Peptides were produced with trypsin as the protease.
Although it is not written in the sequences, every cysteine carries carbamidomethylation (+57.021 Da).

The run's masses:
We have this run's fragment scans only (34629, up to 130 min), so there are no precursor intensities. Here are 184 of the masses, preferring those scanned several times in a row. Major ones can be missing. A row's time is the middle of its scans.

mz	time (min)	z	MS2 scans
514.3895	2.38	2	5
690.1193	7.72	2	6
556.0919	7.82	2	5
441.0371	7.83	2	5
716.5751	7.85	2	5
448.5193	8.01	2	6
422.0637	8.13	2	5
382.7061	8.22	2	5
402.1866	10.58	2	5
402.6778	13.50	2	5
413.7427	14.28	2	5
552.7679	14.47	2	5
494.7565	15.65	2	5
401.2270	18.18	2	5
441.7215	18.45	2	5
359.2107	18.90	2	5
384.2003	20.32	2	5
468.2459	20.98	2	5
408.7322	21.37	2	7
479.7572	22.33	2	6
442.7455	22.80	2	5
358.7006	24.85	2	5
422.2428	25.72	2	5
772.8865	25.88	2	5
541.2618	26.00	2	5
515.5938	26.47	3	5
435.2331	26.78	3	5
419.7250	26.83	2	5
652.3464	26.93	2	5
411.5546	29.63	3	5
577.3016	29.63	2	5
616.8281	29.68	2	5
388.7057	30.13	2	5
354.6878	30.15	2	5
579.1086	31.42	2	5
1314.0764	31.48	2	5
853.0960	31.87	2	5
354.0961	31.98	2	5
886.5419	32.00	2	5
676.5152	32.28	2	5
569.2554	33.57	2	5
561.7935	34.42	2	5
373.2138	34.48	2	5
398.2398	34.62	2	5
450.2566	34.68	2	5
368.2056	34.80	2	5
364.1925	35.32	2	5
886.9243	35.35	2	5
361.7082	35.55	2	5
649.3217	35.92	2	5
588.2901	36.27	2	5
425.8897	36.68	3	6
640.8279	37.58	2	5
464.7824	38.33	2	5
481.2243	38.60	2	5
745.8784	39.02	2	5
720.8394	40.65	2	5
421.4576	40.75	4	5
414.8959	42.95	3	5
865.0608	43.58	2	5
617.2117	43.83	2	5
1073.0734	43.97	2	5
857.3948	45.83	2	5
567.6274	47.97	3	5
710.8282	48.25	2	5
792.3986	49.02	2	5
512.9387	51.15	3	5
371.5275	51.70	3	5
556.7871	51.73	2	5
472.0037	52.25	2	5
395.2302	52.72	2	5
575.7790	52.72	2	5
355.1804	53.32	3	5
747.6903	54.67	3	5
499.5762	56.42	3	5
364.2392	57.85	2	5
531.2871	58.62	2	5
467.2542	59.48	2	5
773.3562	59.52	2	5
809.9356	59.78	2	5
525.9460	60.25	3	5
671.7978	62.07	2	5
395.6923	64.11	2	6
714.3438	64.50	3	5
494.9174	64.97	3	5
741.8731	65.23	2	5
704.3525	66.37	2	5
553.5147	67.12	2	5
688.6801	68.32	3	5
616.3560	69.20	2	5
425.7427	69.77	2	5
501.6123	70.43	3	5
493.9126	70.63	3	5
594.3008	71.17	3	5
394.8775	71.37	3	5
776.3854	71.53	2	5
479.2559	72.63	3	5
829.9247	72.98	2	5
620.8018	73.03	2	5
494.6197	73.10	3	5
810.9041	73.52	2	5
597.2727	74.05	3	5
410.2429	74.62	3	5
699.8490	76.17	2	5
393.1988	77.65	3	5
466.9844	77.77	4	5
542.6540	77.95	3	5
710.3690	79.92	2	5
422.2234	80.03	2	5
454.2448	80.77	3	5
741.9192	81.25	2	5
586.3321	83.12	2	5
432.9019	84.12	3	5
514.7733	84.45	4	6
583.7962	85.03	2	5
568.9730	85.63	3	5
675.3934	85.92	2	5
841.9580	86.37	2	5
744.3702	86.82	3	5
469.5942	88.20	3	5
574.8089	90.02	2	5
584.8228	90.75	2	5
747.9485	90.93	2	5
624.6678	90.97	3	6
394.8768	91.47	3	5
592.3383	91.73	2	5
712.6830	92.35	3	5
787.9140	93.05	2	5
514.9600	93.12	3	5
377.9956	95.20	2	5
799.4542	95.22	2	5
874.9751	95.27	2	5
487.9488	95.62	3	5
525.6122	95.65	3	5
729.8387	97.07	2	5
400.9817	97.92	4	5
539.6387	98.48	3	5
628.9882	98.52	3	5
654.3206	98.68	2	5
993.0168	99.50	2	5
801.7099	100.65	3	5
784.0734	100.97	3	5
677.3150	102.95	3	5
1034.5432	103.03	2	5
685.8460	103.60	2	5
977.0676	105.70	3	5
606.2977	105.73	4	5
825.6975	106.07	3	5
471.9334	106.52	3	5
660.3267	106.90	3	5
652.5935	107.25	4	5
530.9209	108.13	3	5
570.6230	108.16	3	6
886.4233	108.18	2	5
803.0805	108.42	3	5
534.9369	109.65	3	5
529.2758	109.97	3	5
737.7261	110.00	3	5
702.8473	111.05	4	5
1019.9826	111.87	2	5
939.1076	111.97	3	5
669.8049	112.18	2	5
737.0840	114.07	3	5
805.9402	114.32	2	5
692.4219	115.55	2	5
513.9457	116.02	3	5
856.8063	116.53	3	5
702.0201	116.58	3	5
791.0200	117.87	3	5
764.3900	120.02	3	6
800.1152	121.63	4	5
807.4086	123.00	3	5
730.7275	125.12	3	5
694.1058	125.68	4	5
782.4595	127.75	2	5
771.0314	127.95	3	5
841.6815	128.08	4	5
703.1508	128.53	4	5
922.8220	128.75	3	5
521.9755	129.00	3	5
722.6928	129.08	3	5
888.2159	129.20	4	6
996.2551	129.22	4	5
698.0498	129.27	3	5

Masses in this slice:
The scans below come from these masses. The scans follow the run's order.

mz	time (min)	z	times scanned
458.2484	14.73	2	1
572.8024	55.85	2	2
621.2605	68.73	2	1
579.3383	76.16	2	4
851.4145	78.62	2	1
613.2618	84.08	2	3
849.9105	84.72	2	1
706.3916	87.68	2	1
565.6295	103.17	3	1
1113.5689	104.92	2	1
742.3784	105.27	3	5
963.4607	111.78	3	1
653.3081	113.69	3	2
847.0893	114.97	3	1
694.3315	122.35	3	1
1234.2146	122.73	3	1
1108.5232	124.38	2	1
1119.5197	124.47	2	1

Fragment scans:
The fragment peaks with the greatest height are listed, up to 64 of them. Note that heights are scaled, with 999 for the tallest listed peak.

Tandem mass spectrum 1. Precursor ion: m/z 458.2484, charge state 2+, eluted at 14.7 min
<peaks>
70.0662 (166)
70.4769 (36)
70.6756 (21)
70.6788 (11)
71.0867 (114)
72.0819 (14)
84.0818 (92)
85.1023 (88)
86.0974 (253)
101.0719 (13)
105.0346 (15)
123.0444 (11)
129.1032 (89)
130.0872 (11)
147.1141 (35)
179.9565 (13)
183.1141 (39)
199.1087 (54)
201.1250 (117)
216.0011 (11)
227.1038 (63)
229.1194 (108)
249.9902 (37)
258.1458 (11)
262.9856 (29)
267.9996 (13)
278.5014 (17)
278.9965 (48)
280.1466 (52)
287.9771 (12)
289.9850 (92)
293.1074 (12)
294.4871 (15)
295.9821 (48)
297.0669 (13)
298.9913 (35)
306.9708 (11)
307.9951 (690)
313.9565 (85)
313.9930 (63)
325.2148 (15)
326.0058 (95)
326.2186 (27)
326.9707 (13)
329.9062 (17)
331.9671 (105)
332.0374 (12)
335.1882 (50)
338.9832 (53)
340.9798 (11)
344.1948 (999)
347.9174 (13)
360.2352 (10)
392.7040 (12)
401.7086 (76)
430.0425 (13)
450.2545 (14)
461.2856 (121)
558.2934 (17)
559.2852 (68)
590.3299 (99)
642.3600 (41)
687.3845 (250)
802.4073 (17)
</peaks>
Fragment assignments:
immonium P: 70.0662
immonium K-NH3: 84.0818
immonium L/I: 86.0974
y1-H2O+: 129.1032
y1-NH3+: 130.0872
y1+: 147.1141
int PE-CO: 199.1087
a2+: 201.1250
int PE: 227.1038
b2+: 229.1194
y6-H2O++: 335.1882
y6++: 344.1948
y3+: 360.2352
y7-H2O++: 392.7040
y7++: 401.7086
y4+: 461.2856
y5+: 590.3299
y6+: 687.3845
y7+: 802.4073
First choice: IDPETGRK 99%

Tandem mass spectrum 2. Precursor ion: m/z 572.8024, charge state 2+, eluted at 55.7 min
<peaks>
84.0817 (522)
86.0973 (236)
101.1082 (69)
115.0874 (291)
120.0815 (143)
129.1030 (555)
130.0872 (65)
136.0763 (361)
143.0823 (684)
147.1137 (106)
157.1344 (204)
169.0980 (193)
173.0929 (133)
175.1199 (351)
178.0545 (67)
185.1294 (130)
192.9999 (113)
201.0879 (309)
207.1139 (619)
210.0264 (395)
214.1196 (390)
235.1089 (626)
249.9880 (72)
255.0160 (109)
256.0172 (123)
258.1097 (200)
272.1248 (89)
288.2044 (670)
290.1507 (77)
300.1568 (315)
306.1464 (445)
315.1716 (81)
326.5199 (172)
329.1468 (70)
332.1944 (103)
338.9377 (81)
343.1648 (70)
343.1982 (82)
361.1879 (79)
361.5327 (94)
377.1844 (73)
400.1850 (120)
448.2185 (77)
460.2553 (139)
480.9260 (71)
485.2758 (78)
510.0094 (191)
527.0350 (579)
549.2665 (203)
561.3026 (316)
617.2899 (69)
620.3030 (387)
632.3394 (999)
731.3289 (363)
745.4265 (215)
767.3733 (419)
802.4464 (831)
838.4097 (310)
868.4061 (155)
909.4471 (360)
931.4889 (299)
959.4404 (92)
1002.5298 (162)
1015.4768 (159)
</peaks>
Fragment assignments:
immonium L/I: 86.0973
a2+: 115.0874
b2+: 143.0823
y1+: 175.1199
b3+: 214.1196
int AEG: 258.1097
int AAE: 272.1248
y2+: 288.2044
int EGI: 300.1568
int AAEG: 329.1468
b4+: 343.1648
int GIAT: 343.1982
b5+: 400.1850
y4+: 460.2553
y5+: 561.3026
y6+: 632.3394
y7+: 745.4265
y8+: 802.4464
y9+: 931.4889
y10+: 1002.5298
First choice: AAAEGIATGDLR 99%
Probably mixed in: AYAAFATSADR, charge 2, m/z 572.27; its peaks: b2+ 235.1089, b3+ 306.1464, y3+ 361.1879, b4+ 377.1844, y4+ 448.2185, y5+ 549.2665, y6+ 620.3030, y7+ 767.3733, y8+ 838.4097, y9+ 909.4471

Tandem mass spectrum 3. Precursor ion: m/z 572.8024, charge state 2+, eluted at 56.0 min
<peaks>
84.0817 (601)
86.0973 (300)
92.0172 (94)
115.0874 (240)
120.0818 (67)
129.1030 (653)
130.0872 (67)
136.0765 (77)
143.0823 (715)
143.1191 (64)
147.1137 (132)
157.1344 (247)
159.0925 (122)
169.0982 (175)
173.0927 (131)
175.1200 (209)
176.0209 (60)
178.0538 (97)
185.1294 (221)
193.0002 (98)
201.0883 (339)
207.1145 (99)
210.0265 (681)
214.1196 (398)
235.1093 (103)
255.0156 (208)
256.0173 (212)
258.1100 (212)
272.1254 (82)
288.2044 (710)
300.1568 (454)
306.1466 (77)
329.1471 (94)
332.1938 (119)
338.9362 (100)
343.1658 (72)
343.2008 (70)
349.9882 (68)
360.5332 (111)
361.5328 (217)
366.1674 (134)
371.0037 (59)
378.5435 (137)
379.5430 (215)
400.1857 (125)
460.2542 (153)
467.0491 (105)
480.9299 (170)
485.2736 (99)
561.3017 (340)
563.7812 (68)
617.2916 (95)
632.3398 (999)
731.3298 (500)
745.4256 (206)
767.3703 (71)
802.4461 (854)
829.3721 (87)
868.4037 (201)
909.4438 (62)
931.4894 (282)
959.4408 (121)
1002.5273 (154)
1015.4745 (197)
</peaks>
Same precursor as scan 2 and at about the same time. Recurring here: scan 2's y2+, y4+, y5+, y6+, y7+, y8+, y9+ and y10+.
Fragment assignments:
immonium L/I: 86.0973
a2+: 115.0874
b2+: 143.0823
int IA-CO: 157.1344
int AT: 173.0927
y1+: 175.1200
int IA: 185.1294
int AE: 201.0883
b3+: 214.1196
int AEG: 258.1100
int AAE: 272.1254
y2+: 288.2044
int EGI: 300.1568
int AAEG: 329.1471
b4+: 343.1658
int GIAT: 343.2008
b5+: 400.1857
y4+: 460.2542
y5+: 561.3017
y6+: 632.3398
y7+: 745.4256
y8+: 802.4461
y9+: 931.4894
y10+: 1002.5273
First choice: AAAEGIATGDLR 99%

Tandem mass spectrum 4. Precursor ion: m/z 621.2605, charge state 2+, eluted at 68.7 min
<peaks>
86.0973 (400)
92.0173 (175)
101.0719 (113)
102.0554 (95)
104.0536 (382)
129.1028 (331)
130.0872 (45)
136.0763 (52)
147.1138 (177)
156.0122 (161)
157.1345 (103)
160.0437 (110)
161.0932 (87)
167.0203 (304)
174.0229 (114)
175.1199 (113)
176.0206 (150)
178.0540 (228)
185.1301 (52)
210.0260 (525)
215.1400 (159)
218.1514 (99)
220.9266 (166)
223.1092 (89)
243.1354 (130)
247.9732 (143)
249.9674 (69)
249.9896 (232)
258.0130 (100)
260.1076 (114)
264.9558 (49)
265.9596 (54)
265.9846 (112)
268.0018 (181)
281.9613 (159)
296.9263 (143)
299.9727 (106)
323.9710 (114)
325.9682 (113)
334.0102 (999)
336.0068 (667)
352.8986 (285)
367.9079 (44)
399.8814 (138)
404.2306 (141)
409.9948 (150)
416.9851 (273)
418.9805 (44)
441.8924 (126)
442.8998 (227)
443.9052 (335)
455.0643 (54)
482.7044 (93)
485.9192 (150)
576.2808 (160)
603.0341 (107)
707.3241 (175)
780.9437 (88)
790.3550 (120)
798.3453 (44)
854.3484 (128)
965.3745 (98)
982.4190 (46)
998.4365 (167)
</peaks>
Fragment assignments:
a2+: 101.0719
immonium M: 104.0536
y1-H2O+: 129.1028
y1-NH3+: 130.0872
y1+: 147.1138
y2+: 218.1514
b3+: 260.1076
y3+: 404.2306
y8-H2O++: 482.7044
y5+: 576.2808
y6+: 707.3241
y7-CH4SO+: 790.3550
y8+: 982.4190
First choice: AGMQM[Oxidation]MGDWAK 98%

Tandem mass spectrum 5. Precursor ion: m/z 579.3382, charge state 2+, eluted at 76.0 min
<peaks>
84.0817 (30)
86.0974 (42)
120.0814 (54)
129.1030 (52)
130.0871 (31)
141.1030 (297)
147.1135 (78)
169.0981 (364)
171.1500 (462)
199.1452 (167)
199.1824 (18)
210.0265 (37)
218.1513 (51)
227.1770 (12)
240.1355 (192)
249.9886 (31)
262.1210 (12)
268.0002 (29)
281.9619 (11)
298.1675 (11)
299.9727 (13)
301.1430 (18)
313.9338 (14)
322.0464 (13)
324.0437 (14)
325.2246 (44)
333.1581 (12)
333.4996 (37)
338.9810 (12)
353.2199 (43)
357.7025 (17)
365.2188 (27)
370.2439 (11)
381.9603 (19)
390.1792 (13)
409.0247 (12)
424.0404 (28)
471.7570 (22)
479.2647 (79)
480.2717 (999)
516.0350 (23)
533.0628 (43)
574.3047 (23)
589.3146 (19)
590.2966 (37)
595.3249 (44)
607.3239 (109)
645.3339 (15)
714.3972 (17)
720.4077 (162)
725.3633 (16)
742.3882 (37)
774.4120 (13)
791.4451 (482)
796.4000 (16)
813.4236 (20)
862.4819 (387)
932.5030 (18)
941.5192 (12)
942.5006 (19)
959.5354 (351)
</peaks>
Fragment assignments:
immonium K-NH3: 84.0817
immonium L/I: 86.0974
immonium F: 120.0814
y1-H2O+: 129.1030
y1-NH3+: 130.0871
int PA-CO: 141.1030
y1+: 147.1135
int PA: 169.0981
a2+: 171.1500
b2+: 199.1452
y2+: 218.1513
int PAA: 240.1355
int NF: 262.1210
int NFA: 333.1581
int PAAL: 353.2199
y3+: 365.2188
int QNF: 390.1792
y9-NH3++: 471.7570
y4+: 479.2647
y9++: 480.2717
y5-NH3+: 590.2966
int PAALQN: 595.3249
y5+: 607.3239
y6+: 720.4077
y7-NH3+: 774.4120
y7+: 791.4451
y8+: 862.4819
y9-NH3+: 942.5006
y9+: 959.5354
First choice: VVPAALQNFAK 99%

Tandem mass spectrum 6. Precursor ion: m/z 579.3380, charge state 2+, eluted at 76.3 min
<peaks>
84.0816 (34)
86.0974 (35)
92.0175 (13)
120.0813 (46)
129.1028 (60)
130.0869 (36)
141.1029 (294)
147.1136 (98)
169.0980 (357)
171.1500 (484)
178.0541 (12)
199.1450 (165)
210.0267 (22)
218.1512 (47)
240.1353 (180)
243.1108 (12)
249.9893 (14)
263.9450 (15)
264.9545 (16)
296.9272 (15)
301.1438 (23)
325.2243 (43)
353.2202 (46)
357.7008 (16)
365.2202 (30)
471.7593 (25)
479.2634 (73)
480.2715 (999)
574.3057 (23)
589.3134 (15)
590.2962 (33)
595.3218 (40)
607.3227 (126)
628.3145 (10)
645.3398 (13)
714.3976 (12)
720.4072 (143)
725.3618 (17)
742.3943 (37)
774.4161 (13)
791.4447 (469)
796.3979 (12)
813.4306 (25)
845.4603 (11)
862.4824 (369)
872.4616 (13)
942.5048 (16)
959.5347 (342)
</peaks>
The same precursor as scan 5 and at about the same time. The peaks in common include that scan's y3+, y4+, y5+, y6+, y7+, y8+, y9+ and y9++.
Fragment assignments:
immonium K-NH3: 84.0816
immonium L/I: 86.0974
immonium F: 120.0813
y1-H2O+: 129.1028
y1-NH3+: 130.0869
int PA-CO: 141.1029
y1+: 147.1136
int PA: 169.0980
a2+: 171.1500
b2+: 199.1450
y2+: 218.1512
int PAA: 240.1353
int QN: 243.1108
int PAAL: 353.2202
y3+: 365.2202
y9-NH3++: 471.7593
y4+: 479.2634
y9++: 480.2715
y5-NH3+: 590.2962
int PAALQN: 595.3218
y5+: 607.3227
y6+: 720.4072
y7-NH3+: 774.4161
y7+: 791.4447
y8-NH3+: 845.4603
y8+: 862.4824
y9-NH3+: 942.5048
y9+: 959.5347
First choice: VVPAALQNFAK 99%

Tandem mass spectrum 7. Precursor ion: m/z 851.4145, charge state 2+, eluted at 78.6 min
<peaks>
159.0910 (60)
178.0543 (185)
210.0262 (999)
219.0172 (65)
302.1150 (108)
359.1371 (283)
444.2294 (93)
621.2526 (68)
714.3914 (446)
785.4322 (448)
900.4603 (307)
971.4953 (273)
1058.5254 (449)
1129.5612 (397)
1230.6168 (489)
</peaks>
Fragment assignments:
immonium W: 159.0910
b2+: 302.1150
b3+: 359.1371
y7+: 714.3914
y8+: 785.4322
y9+: 900.4603
y10+: 971.4953
y11+: 1058.5254
y12+: 1129.5612
y13+: 1230.6168
First choice: WDGLTASADAPTAAAQR 99%

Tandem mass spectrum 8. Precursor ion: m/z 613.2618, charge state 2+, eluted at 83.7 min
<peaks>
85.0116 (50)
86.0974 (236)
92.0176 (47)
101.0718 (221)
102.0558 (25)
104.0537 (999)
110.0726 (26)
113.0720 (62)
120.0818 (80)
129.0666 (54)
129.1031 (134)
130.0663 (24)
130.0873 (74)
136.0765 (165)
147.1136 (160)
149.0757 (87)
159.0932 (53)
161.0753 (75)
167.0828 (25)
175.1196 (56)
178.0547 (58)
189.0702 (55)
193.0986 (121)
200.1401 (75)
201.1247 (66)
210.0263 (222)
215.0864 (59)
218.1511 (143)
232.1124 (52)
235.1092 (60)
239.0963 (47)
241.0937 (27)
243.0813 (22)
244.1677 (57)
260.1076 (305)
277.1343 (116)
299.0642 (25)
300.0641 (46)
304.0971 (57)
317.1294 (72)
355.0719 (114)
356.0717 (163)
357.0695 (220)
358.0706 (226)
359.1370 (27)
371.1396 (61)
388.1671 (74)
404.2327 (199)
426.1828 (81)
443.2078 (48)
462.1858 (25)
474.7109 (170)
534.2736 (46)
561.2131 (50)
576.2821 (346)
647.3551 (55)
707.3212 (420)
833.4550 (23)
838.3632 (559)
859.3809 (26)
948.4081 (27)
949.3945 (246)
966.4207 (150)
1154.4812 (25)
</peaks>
Relative to scan 4, the neutral mass is about 16.00 Da lighter. Recurring here: scan 4's b3+, y1+, y2+, y3+, y5+ and y6+. Moved by the same mass: that scan's y8+ to 966.4207.
Fragment assignments:
a2+: 101.0718
immonium M: 104.0537
b2+: 129.0666
y1-H2O+: 129.1031
y1-NH3+: 130.0873
y1+: 147.1136
immonium W: 159.0932
int GM-CO: 161.0753
int GM: 189.0702
y2-H2O+: 200.1401
y2-NH3+: 201.1247
y2+: 218.1511
a3+: 232.1124
b3+: 260.1076
int MGD: 304.0971
int GMQ: 317.1294
int GDW: 359.1370
b4-NH3+: 371.1396
b4+: 388.1671
y3+: 404.2327
y8-H2O++: 474.7109
y5+: 576.2821
y6+: 707.3212
y7+: 838.3632
y8-H2O+: 948.4081
y8-NH3+: 949.3945
y8+: 966.4207
y10+: 1154.4812
First choice: AGMQMMGDWAK 99%

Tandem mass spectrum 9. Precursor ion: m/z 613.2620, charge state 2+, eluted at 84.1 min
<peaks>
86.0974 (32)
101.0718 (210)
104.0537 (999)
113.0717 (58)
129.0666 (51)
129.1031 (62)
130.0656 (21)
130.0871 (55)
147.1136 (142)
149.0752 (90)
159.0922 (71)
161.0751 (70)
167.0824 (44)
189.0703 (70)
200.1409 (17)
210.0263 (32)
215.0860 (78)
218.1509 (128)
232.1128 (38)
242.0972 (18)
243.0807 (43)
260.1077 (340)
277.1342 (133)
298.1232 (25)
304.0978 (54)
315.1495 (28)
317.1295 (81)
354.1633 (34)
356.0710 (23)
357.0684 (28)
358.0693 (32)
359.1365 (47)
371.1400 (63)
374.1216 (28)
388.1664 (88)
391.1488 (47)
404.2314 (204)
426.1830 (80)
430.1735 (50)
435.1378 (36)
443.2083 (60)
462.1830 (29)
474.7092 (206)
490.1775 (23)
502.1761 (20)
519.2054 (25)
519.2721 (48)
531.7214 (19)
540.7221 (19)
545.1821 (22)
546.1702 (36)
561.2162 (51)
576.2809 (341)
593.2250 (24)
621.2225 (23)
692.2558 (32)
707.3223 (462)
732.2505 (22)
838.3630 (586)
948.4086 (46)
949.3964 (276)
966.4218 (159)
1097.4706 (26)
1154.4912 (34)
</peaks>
Same precursor as scan 8 and at about the same time. Recurring here: scan 8's y1+, y2+, y3+, y5+, y6+, y7+, y8+ and y10+.
Fragment assignments:
a2+: 101.0718
immonium M: 104.0537
b2+: 129.0666
y1-H2O+: 129.1031
y1-NH3+: 130.0871
y1+: 147.1136
immonium W: 159.0922
int GM-CO: 161.0751
int GM: 189.0703
y2-H2O+: 200.1409
y2+: 218.1509
a3+: 232.1128
b3-H2O+: 242.0972
b3+: 260.1077
int MGD: 304.0978
int GMQ: 317.1295
y6++: 354.1633
int GDW: 359.1365
b4-NH3+: 371.1400
b4+: 388.1664
int MQM: 391.1488
y3+: 404.2314
int GDWA: 430.1735
int MMGD: 435.1378
y8-H2O++: 474.7092
int MGDW: 490.1775
b5-NH3+: 502.1761
b5+: 519.2054
y9-NH3++: 540.7221
y5+: 576.2809
y6+: 707.3223
y7+: 838.3630
y8-H2O+: 948.4086
y8-NH3+: 949.3964
y8+: 966.4218
y9+: 1097.4706
y10+: 1154.4912
First choice: AGMQMMGDWAK 99%

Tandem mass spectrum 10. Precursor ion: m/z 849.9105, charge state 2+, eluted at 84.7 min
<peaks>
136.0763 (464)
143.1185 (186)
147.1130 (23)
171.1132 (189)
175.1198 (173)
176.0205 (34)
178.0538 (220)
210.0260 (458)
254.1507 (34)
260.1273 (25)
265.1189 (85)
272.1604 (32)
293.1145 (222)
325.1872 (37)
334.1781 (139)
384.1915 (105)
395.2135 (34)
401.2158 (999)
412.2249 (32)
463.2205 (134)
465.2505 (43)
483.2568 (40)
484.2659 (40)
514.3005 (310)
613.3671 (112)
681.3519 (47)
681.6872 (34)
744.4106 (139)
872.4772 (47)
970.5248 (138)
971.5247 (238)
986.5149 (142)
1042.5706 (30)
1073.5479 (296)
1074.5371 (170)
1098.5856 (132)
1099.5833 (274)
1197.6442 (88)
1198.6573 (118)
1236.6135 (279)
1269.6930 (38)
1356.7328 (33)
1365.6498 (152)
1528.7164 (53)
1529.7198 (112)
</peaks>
Fragment assignments:
immonium Y: 136.0763
a2+: 143.1185
b2+: 171.1132
y1+: 175.1198
int YE-CO: 265.1189
int YE: 293.1145
b3+: 334.1781
y3-NH3+: 384.1915
y3+: 401.2158
b4+: 463.2205
y4+: 514.3005
y5+: 613.3671
y6+: 744.4106
y7+: 872.4772
y8+: 986.5149
y9+: 1073.5479
y10+: 1236.6135
y11+: 1365.6498
y12+: 1528.7164
First choice: AVYEYSNQMVIPER 99%

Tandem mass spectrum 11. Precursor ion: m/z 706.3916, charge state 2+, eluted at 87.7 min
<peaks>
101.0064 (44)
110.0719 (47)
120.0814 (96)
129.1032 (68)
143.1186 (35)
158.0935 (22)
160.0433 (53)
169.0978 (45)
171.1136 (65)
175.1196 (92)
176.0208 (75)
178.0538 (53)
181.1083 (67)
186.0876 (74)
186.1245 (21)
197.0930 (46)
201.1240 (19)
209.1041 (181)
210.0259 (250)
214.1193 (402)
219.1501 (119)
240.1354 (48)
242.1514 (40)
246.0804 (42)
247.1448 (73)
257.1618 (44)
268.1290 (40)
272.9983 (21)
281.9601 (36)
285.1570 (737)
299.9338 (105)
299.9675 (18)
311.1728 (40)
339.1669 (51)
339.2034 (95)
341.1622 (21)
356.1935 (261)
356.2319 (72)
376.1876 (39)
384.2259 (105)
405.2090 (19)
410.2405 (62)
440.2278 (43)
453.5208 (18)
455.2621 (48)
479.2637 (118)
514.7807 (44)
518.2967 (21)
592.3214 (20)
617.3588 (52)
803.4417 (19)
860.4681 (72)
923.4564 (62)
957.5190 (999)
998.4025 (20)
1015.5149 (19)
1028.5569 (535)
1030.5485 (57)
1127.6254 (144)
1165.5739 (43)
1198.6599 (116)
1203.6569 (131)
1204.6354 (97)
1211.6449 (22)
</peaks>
Fragment assignments:
int AV-CO: 143.1186
y1-NH3+: 158.0935
int AP: 169.0978
int AV: 171.1136
y1+: 175.1196
int NA: 186.0876
a2+: 186.1245
b2-NH3+: 197.0930
b2+: 214.1193
int AVA: 242.1514
a3+: 257.1618
b3-NH3+: 268.1290
b3+: 285.1570
int AVAP: 339.2034
int PGW: 341.1622
int NAVA: 356.1935
a4+: 356.2319
b4+: 384.2259
y3+: 405.2090
int PGWV: 440.2278
b5+: 455.2621
y8++: 479.2637
y9++: 514.7807
y4+: 518.2967
y5+: 617.3588
y6+: 803.4417
y7+: 860.4681
y8+: 957.5190
y9+: 1028.5569
y10+: 1127.6254
y11+: 1198.6599
First choice: VNAVAPGWVITER 99%

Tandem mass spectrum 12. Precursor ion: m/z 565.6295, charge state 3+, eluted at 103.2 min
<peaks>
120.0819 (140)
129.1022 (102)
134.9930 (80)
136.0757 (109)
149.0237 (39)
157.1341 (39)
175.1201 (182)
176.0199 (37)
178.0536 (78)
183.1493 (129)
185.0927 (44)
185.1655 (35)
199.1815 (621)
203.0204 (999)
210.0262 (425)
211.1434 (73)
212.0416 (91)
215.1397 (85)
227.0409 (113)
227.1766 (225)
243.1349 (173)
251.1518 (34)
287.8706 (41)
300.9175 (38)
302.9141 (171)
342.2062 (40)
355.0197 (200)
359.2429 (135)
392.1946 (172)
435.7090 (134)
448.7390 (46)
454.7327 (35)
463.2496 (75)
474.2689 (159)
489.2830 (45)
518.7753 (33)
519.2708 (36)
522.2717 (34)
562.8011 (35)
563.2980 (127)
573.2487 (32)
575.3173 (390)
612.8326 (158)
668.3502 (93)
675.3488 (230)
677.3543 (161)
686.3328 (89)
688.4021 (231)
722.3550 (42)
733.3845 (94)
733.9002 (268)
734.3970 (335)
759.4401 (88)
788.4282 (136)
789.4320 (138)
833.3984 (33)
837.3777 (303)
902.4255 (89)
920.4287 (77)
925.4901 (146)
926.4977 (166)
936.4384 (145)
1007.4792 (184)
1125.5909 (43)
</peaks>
Fragment assignments:
y1+: 175.1201
y3+: 359.2429
y4+: 474.2689
b5+: 522.2717
y5+: 575.3173
y6+: 688.4021
b7+: 722.3550
y7+: 759.4401
b8+: 837.3777
b9+: 936.4384
b10+: 1007.4792
First choice: DGVLHAEDVALTDIAR 99%
Probably mixed in: LILEVAQHLGENTVR, charge 3, m/z 564.65; its peaks: b2+ 227.1766, y4+ 489.2830, y6+ 675.3488, y7+ 788.4282, y8+ 925.4901

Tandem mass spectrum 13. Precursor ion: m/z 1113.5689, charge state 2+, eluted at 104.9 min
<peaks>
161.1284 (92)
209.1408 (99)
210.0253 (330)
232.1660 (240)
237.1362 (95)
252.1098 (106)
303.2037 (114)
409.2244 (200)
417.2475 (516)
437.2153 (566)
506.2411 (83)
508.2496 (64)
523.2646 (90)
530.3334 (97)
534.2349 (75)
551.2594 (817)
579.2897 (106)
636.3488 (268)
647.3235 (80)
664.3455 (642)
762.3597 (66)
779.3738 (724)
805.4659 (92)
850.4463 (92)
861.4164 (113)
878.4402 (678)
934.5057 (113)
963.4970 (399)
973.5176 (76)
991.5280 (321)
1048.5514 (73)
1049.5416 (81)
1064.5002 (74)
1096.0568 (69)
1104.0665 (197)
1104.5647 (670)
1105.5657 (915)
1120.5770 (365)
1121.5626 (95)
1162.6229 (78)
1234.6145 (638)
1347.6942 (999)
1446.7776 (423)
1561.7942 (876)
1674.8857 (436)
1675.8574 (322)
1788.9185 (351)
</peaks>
Fragment assignments:
a2+: 209.1408
b2+: 237.1362
b4+: 437.2153
b5+: 508.2496
b6+: 579.2897
y16-H2O++: 850.4463
b10+: 1049.5416
prec-H2O++: 1104.0665
prec-H2O++ 13C: 1104.5647
b11+: 1162.6229
y17+: 1788.9185
First choice: HVAEAATQQLLLQSGDVDMAK picked at isotope +1 40%

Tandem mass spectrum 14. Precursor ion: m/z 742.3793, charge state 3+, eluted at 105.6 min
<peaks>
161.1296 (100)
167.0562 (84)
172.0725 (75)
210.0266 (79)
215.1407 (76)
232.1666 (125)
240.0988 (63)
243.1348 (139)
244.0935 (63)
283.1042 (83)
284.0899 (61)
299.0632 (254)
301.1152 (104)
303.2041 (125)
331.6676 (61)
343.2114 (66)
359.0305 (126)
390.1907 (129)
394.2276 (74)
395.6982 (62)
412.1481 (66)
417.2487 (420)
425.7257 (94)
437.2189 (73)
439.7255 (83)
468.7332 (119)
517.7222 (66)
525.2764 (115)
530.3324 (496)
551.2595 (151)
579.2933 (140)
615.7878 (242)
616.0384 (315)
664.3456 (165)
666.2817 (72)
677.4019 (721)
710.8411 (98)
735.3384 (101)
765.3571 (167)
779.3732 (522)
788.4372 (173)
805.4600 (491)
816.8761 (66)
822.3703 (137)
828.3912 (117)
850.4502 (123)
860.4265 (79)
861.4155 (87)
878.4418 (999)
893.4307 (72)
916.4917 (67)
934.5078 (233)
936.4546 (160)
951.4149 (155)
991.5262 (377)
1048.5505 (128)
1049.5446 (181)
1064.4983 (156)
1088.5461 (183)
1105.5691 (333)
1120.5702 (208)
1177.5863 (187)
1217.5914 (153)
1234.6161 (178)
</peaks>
Fragment assignments:
b7-H2O++: 331.6676
b8-H2O++: 395.6982
b4+: 437.2189
b9++: 468.7332
b10++: 525.2764
b6+: 579.2933
y7+: 735.3384
y8+: 822.3703
y16-H2O++: 850.4502
b9+: 936.4546
b10+: 1049.5446
First choice: HVAEAATQQLLLQSGDVDMAK 90%

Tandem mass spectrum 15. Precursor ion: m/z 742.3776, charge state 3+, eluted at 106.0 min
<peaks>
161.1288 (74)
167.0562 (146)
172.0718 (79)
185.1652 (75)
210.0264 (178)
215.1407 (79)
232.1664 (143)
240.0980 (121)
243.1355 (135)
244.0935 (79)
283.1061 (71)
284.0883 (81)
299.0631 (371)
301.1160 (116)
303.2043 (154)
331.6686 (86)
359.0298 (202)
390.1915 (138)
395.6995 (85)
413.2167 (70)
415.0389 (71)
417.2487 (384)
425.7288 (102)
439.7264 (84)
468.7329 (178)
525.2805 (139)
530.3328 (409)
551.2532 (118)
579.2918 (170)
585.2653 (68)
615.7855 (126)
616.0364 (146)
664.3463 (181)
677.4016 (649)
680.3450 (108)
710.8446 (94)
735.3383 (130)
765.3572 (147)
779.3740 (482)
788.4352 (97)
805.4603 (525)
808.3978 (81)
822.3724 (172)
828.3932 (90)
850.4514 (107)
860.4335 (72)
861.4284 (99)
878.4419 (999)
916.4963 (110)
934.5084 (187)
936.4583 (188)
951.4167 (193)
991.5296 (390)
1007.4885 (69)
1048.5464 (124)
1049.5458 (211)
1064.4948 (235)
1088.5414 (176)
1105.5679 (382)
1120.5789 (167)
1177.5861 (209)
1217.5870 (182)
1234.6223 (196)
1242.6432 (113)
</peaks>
The same precursor as scan 14 and at about the same time. Shared peaks include that scan's b6+, b9+, b9++, b10+, b10++, y7+ and y8+.
Fragment assignments:
b7-H2O++: 331.6686
b8-H2O++: 395.6995
b9++: 468.7329
b10++: 525.2805
b6+: 579.2918
b7+: 680.3450
y7+: 735.3383
b8+: 808.3978
y8+: 822.3724
y16-H2O++: 850.4514
b9+: 936.4583
b10+: 1049.5458
First choice: HVAEAATQQLLLQSGDVDMAK 90%

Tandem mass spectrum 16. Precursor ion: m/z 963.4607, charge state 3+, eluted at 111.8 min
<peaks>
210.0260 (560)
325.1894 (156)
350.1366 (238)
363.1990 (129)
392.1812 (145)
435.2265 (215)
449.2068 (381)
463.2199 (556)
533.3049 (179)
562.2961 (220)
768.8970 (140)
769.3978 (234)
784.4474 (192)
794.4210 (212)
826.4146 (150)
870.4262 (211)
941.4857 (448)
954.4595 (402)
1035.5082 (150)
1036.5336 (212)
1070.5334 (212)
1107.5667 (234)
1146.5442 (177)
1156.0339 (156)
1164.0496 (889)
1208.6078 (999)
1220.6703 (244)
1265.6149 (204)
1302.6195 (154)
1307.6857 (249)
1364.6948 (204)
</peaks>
Fragment assignments:
int PVQ: 325.1894
int DYA: 350.1366
y3+: 363.1990
b3+: 392.1812
a4+: 435.2265
int DYAV: 449.2068
b4+: 463.2199
y5+: 533.3049
b5+: 562.2961
y7+: 794.4210
y8+: 941.4857
y9+: 1070.5334
y20++: 1164.0496
First choice: IDYAVPVQKEDTDDTQEFNFGISTR 90%

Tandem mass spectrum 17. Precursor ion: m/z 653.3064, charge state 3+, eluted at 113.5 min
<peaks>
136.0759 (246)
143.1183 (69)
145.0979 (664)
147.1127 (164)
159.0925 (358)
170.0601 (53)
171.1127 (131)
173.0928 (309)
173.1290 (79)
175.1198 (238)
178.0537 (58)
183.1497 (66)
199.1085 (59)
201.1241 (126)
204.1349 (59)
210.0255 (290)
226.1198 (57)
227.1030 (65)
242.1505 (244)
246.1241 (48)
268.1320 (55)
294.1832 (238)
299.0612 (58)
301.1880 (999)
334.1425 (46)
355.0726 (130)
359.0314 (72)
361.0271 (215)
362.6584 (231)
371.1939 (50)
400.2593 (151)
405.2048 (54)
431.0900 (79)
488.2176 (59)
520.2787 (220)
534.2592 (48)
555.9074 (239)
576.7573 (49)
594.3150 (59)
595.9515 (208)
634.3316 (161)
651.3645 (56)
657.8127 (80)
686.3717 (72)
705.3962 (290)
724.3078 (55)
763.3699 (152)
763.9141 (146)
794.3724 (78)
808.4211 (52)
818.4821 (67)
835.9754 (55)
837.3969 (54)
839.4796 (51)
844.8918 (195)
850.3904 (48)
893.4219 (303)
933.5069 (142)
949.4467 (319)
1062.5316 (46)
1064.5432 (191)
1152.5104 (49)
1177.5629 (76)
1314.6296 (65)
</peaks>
Fragment assignments:
a2+: 145.0979
y1+: 147.1127
immonium W: 159.0925
b2+: 173.0928
a3+: 242.1505
y2+: 294.1832
b4+: 371.1939
y4+: 520.2787
y14+++: 595.9515
y5+: 634.3316
y10++: 657.8127
int PTSWHD: 724.3078
y6+: 763.3699
y12++: 794.3724
y13++: 844.8918
y14++: 893.4219
y7+: 949.4467
y8+: 1062.5316
y9+: 1177.5629
y10+: 1314.6296
First choice: TAPTSWHDLWENPEFK 99%
Probably mixed in: AGIMDIAAYVPGK, charge 2, m/z 653.35; its peaks: y2+ 204.1349, y3+ 301.1880, y4+ 400.2593, b5+ 488.2176, y7+ 705.3962, y8+ 818.4821, y9+ 933.5069

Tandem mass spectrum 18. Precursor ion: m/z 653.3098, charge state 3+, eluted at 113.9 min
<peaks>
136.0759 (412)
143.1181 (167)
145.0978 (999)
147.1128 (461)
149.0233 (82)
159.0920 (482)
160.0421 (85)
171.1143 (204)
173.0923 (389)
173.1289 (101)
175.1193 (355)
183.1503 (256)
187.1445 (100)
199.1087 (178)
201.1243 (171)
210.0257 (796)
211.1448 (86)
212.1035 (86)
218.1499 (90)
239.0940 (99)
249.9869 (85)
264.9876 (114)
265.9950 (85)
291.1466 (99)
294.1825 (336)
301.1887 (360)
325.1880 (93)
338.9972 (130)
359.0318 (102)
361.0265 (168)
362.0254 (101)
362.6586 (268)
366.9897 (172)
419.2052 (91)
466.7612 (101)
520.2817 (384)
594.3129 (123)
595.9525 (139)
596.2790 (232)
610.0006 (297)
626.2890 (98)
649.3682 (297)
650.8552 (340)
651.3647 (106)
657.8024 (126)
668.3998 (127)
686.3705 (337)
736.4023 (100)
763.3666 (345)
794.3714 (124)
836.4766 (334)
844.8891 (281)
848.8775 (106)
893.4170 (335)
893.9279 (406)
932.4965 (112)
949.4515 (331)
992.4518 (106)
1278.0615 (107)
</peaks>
Same precursor as scan 17 and at about the same time. Shared peaks include scan 17's y2+, y4+, y6+, y7+, y10++, y12++, y13++ and y14++.
Fragment assignments:
a2+: 145.0978
y1+: 147.1128
immonium W: 159.0920
b2+: 173.0923
y2+: 294.1825
y4+: 520.2817
b6-H2O+: 626.2890
y10++: 657.8024
y6+: 763.3666
y12++: 794.3714
y13++: 844.8891
y14++: 893.4170
y7+: 949.4515
First choice: TAPTSWHDLWENPEFK 99%

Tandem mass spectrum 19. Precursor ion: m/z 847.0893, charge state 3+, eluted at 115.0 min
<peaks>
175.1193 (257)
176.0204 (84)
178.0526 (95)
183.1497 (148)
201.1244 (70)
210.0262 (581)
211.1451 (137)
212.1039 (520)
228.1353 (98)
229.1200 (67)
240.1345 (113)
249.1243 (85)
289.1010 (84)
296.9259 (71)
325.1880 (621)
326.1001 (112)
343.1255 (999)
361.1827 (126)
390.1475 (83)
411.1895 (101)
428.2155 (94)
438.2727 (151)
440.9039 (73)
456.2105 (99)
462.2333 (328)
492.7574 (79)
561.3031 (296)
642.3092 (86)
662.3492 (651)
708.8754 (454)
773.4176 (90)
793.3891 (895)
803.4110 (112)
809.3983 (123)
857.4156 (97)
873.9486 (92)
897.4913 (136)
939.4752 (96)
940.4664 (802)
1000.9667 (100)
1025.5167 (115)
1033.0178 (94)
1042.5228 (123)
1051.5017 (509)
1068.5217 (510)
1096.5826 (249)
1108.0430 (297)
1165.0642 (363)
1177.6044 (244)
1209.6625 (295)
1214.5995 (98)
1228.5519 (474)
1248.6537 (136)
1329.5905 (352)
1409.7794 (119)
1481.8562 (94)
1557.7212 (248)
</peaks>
Fragment assignments:
y1+: 175.1193
a2+: 183.1497
int TV: 201.1244
b2+: 211.1451
int PN: 212.1039
int NI: 228.1353
int DL: 229.1200
b3+: 325.1880
y3+: 361.1827
int TCQ: 390.1475
b4+: 438.2727
y4+: 462.2333
y5+: 561.3031
int PNITTD: 642.3092
y6+: 662.3492
y7+: 793.3891
y21+++: 809.3983
b15++: 873.9486
b16++: 939.4752
y8+: 940.4664
y17++: 1000.9667
y18++: 1051.5017
y9+: 1068.5217
y19++: 1108.0430
y20++: 1165.0642
y10+: 1228.5519
y11+: 1329.5905
y13+: 1557.7212
First choice: IPNITTDKVDLTCQFMTVTGER 99%

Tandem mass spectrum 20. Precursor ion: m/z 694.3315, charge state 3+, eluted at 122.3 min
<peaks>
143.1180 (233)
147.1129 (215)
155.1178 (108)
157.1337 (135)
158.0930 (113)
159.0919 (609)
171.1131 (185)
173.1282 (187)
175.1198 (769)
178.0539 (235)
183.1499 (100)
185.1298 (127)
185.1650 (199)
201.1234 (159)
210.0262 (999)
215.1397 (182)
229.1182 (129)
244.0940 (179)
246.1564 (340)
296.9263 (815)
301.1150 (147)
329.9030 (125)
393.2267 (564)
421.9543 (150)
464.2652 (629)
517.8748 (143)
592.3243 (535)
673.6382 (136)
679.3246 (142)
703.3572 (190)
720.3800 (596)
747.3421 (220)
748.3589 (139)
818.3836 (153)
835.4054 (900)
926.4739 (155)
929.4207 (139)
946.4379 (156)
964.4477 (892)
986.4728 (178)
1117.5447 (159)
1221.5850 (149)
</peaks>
Fragment assignments:
int GL-CO: 143.1180
a3+: 158.0930
int GL: 171.1131
int SL-CO: 173.1282
y1+: 175.1198
int SL: 201.1234
int DQ: 244.0940
y2+: 246.1564
b4+: 301.1150
y3+: 393.2267
y4+: 464.2652
y5+: 592.3243
y6-NH3+: 703.3572
y6+: 720.3800
b8+: 747.3421
y7-NH3+: 818.3836
y7+: 835.4054
y8-H2O+: 946.4379
y8+: 964.4477
b11-H2O+: 986.4728
b12+: 1117.5447
y11+: 1221.5850
First choice: AGGDFEGLLGSLEDQQAFAR 90%

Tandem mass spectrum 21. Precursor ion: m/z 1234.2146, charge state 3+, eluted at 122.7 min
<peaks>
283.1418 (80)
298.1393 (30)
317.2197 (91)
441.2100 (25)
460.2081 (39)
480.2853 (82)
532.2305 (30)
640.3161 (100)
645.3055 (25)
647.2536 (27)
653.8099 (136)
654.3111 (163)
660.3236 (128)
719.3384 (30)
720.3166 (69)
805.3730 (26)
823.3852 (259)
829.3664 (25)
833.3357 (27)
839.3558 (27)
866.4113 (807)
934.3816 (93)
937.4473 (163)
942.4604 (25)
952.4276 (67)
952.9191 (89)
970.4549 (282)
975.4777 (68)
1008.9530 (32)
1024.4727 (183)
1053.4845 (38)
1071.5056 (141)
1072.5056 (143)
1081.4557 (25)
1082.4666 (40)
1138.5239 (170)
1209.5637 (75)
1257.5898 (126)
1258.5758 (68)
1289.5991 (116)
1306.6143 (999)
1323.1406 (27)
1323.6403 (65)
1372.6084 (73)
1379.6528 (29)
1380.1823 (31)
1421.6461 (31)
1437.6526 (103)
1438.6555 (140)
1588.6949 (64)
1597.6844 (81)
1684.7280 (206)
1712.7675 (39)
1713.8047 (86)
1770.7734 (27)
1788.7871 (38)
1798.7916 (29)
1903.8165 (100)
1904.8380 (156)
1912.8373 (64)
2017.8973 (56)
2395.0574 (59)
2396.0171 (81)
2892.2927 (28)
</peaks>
Fragment assignments:
int PAN: 283.1418
int APE: 298.1393
y3+: 317.2197
int PANSA: 441.2100
b4+: 460.2081
y4+: 480.2853
y5+: 640.3161
y12-NH3++: 645.3055
y12++: 653.8099
y12++ 13C: 654.3111
b6+: 660.3236
y13++: 719.3384
b7-H2O+: 805.3730
b7+: 823.3852
b14-H2O++: 829.3664
y7+: 866.4113
y8+: 937.4473
a8+: 942.4604
b16++: 952.4276
b8+: 970.4549
b17++: 1008.9530
y9+: 1024.4727
b9-H2O+: 1053.4845
b9+: 1071.5056
b9+ 13C: 1072.5056
y10+: 1138.5239
y11+: 1209.5637
b10+: 1257.5898
y12-NH3+: 1289.5991
y12+: 1306.6143
b11+: 1372.6084
y13+: 1437.6526
y13+ 13C: 1438.6555
b13+: 1588.6949
y14+: 1597.6844
y15+: 1684.7280
b15-H2O+: 1770.7734
b15+: 1788.7871
b16+: 1903.8165
y17+: 1912.8373
First choice: KDTDSLYFTWDTDSIDISCMPANSAPECYGLK 99%

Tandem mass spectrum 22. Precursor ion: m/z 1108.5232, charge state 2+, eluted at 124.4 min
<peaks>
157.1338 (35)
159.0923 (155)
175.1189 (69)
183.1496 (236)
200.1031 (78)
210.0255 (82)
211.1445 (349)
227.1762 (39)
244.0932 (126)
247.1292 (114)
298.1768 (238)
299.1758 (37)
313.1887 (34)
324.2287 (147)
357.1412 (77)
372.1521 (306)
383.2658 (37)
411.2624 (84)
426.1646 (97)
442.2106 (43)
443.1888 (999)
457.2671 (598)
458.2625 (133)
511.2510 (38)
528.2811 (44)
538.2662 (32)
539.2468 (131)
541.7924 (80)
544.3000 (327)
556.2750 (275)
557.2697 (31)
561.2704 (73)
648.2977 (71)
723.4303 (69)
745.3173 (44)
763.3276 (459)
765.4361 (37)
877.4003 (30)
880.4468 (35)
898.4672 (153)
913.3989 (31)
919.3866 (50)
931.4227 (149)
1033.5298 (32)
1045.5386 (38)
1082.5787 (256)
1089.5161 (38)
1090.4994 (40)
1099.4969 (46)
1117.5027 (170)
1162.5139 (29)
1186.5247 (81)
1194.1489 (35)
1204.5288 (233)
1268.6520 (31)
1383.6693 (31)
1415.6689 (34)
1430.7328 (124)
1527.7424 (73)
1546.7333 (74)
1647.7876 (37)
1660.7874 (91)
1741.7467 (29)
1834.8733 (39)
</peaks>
Fragment assignments:
immonium W: 159.0923
int IP-CO: 183.1496
int QA: 200.1031
int IP: 211.1445
int LL: 227.1762
b2+: 244.0932
y2+: 247.1292
int SPL: 298.1768
int QAI: 313.1887
int PLL: 324.2287
b3+: 372.1521
int SPLL: 411.2624
b4-NH3+: 426.1646
int PAWS: 442.2106
b4+: 443.1888
y4+: 457.2671
a5+: 528.2811
b5-H2O+: 538.2662
b5-NH3+: 539.2468
y5+: 544.3000
b5+: 556.2750
int PTSGFA: 561.2704
y8+: 898.4672
y16+: 1660.7874
First choice: NEQAIPTSGFASDPAWSPLLD 90%
Probably mixed in: ALGSNLEDWSGMGTAWTYDADPFDQHVAIR, charge 3, m/z 1108.51; its peaks: y1+ 175.1189, y6+ 723.4303, y9+ 1082.5787, y12+ 1383.6693, y13+ 1546.7333, y14+ 1647.7876

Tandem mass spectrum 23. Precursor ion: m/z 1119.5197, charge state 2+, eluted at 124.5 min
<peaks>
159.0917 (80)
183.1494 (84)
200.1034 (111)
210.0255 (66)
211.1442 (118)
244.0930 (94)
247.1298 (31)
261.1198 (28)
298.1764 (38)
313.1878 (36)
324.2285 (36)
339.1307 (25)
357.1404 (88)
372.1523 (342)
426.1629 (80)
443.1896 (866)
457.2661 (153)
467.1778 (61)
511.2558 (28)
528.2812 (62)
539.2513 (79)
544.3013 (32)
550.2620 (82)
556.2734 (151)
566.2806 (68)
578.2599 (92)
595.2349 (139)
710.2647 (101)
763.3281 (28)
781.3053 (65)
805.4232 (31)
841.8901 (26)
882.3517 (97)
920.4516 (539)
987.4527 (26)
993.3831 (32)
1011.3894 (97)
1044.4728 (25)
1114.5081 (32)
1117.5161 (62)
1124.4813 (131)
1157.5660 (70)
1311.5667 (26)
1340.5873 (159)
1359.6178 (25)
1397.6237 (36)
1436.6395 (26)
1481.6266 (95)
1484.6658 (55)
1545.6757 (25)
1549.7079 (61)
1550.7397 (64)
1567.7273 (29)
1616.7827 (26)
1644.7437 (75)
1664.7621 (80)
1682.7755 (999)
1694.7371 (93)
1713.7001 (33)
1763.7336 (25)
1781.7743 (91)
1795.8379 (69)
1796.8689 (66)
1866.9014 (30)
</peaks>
Compared with scan 22, this peptide measures about 21.99 Da heavier. The peaks in common include scan 22's b2+, b3+, b4+, b5+, y2+, y4+ and y5+. Moved by the same mass: that scan's y16+ to 1682.7755.
Fragment assignments:
immonium W: 159.0917
int IP-CO: 183.1494
int QA: 200.1034
int IP: 211.1442
b2+: 244.0930
y2+: 247.1298
int SPL: 298.1764
int QAI: 313.1878
int PLL: 324.2285
b3+: 372.1523
b4-NH3+: 426.1629
b4+: 443.1896
y4+: 457.2661
a5+: 528.2812
b5-NH3+: 539.2513
y5+: 544.3013
b5+: 556.2734
b13+: 1340.5873
y13+: 1397.6237
y14+: 1484.6658
y15-H2O+: 1567.7273
y16-H2O+: 1664.7621
y16+: 1682.7755
b16+: 1694.7371
b17+: 1781.7743
y17+: 1795.8379
y18+: 1866.9014
First choice: NEQAIPTSGFASDPAWSPLLD and a sodium ion in place of a proton (+21.982 Da), position not fixed by the fragments 90%

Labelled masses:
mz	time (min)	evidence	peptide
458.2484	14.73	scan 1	IDPETGRK
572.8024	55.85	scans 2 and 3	AAAEGIATGDLR
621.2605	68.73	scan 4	AGMQM[Oxidation]MGDWAK
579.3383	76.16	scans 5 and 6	VVPAALQNFAK
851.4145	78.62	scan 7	WDGLTASADAPTAAAQR
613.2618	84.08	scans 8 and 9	AGMQMMGDWAK
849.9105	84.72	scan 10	AVYEYSNQMVIPER
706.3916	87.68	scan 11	VNAVAPGWVITER
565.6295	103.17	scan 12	DGVLHAEDVALTDIAR
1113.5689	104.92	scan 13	HVAEAATQQLLLQSGDVDMAK picked at isotope +1 (only a guess)
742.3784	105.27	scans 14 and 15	HVAEAATQQLLLQSGDVDMAK
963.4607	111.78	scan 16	IDYAVPVQKEDTDDTQEFNFGISTR
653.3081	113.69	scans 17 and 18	TAPTSWHDLWENPEFK
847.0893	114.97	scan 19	IPNITTDKVDLTCQFMTVTGER
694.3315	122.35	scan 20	AGGDFEGLLGSLEDQQAFAR
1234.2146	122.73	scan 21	KDTDSLYFTWDTDSIDISCMPANSAPECYGLK
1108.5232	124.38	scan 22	NEQAIPTSGFASDPAWSPLLD
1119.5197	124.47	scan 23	NEQAIPTSGFASDPAWSPLLD, carrying a sodium ion in place of a proton (+21.982 Da) at an undetermined site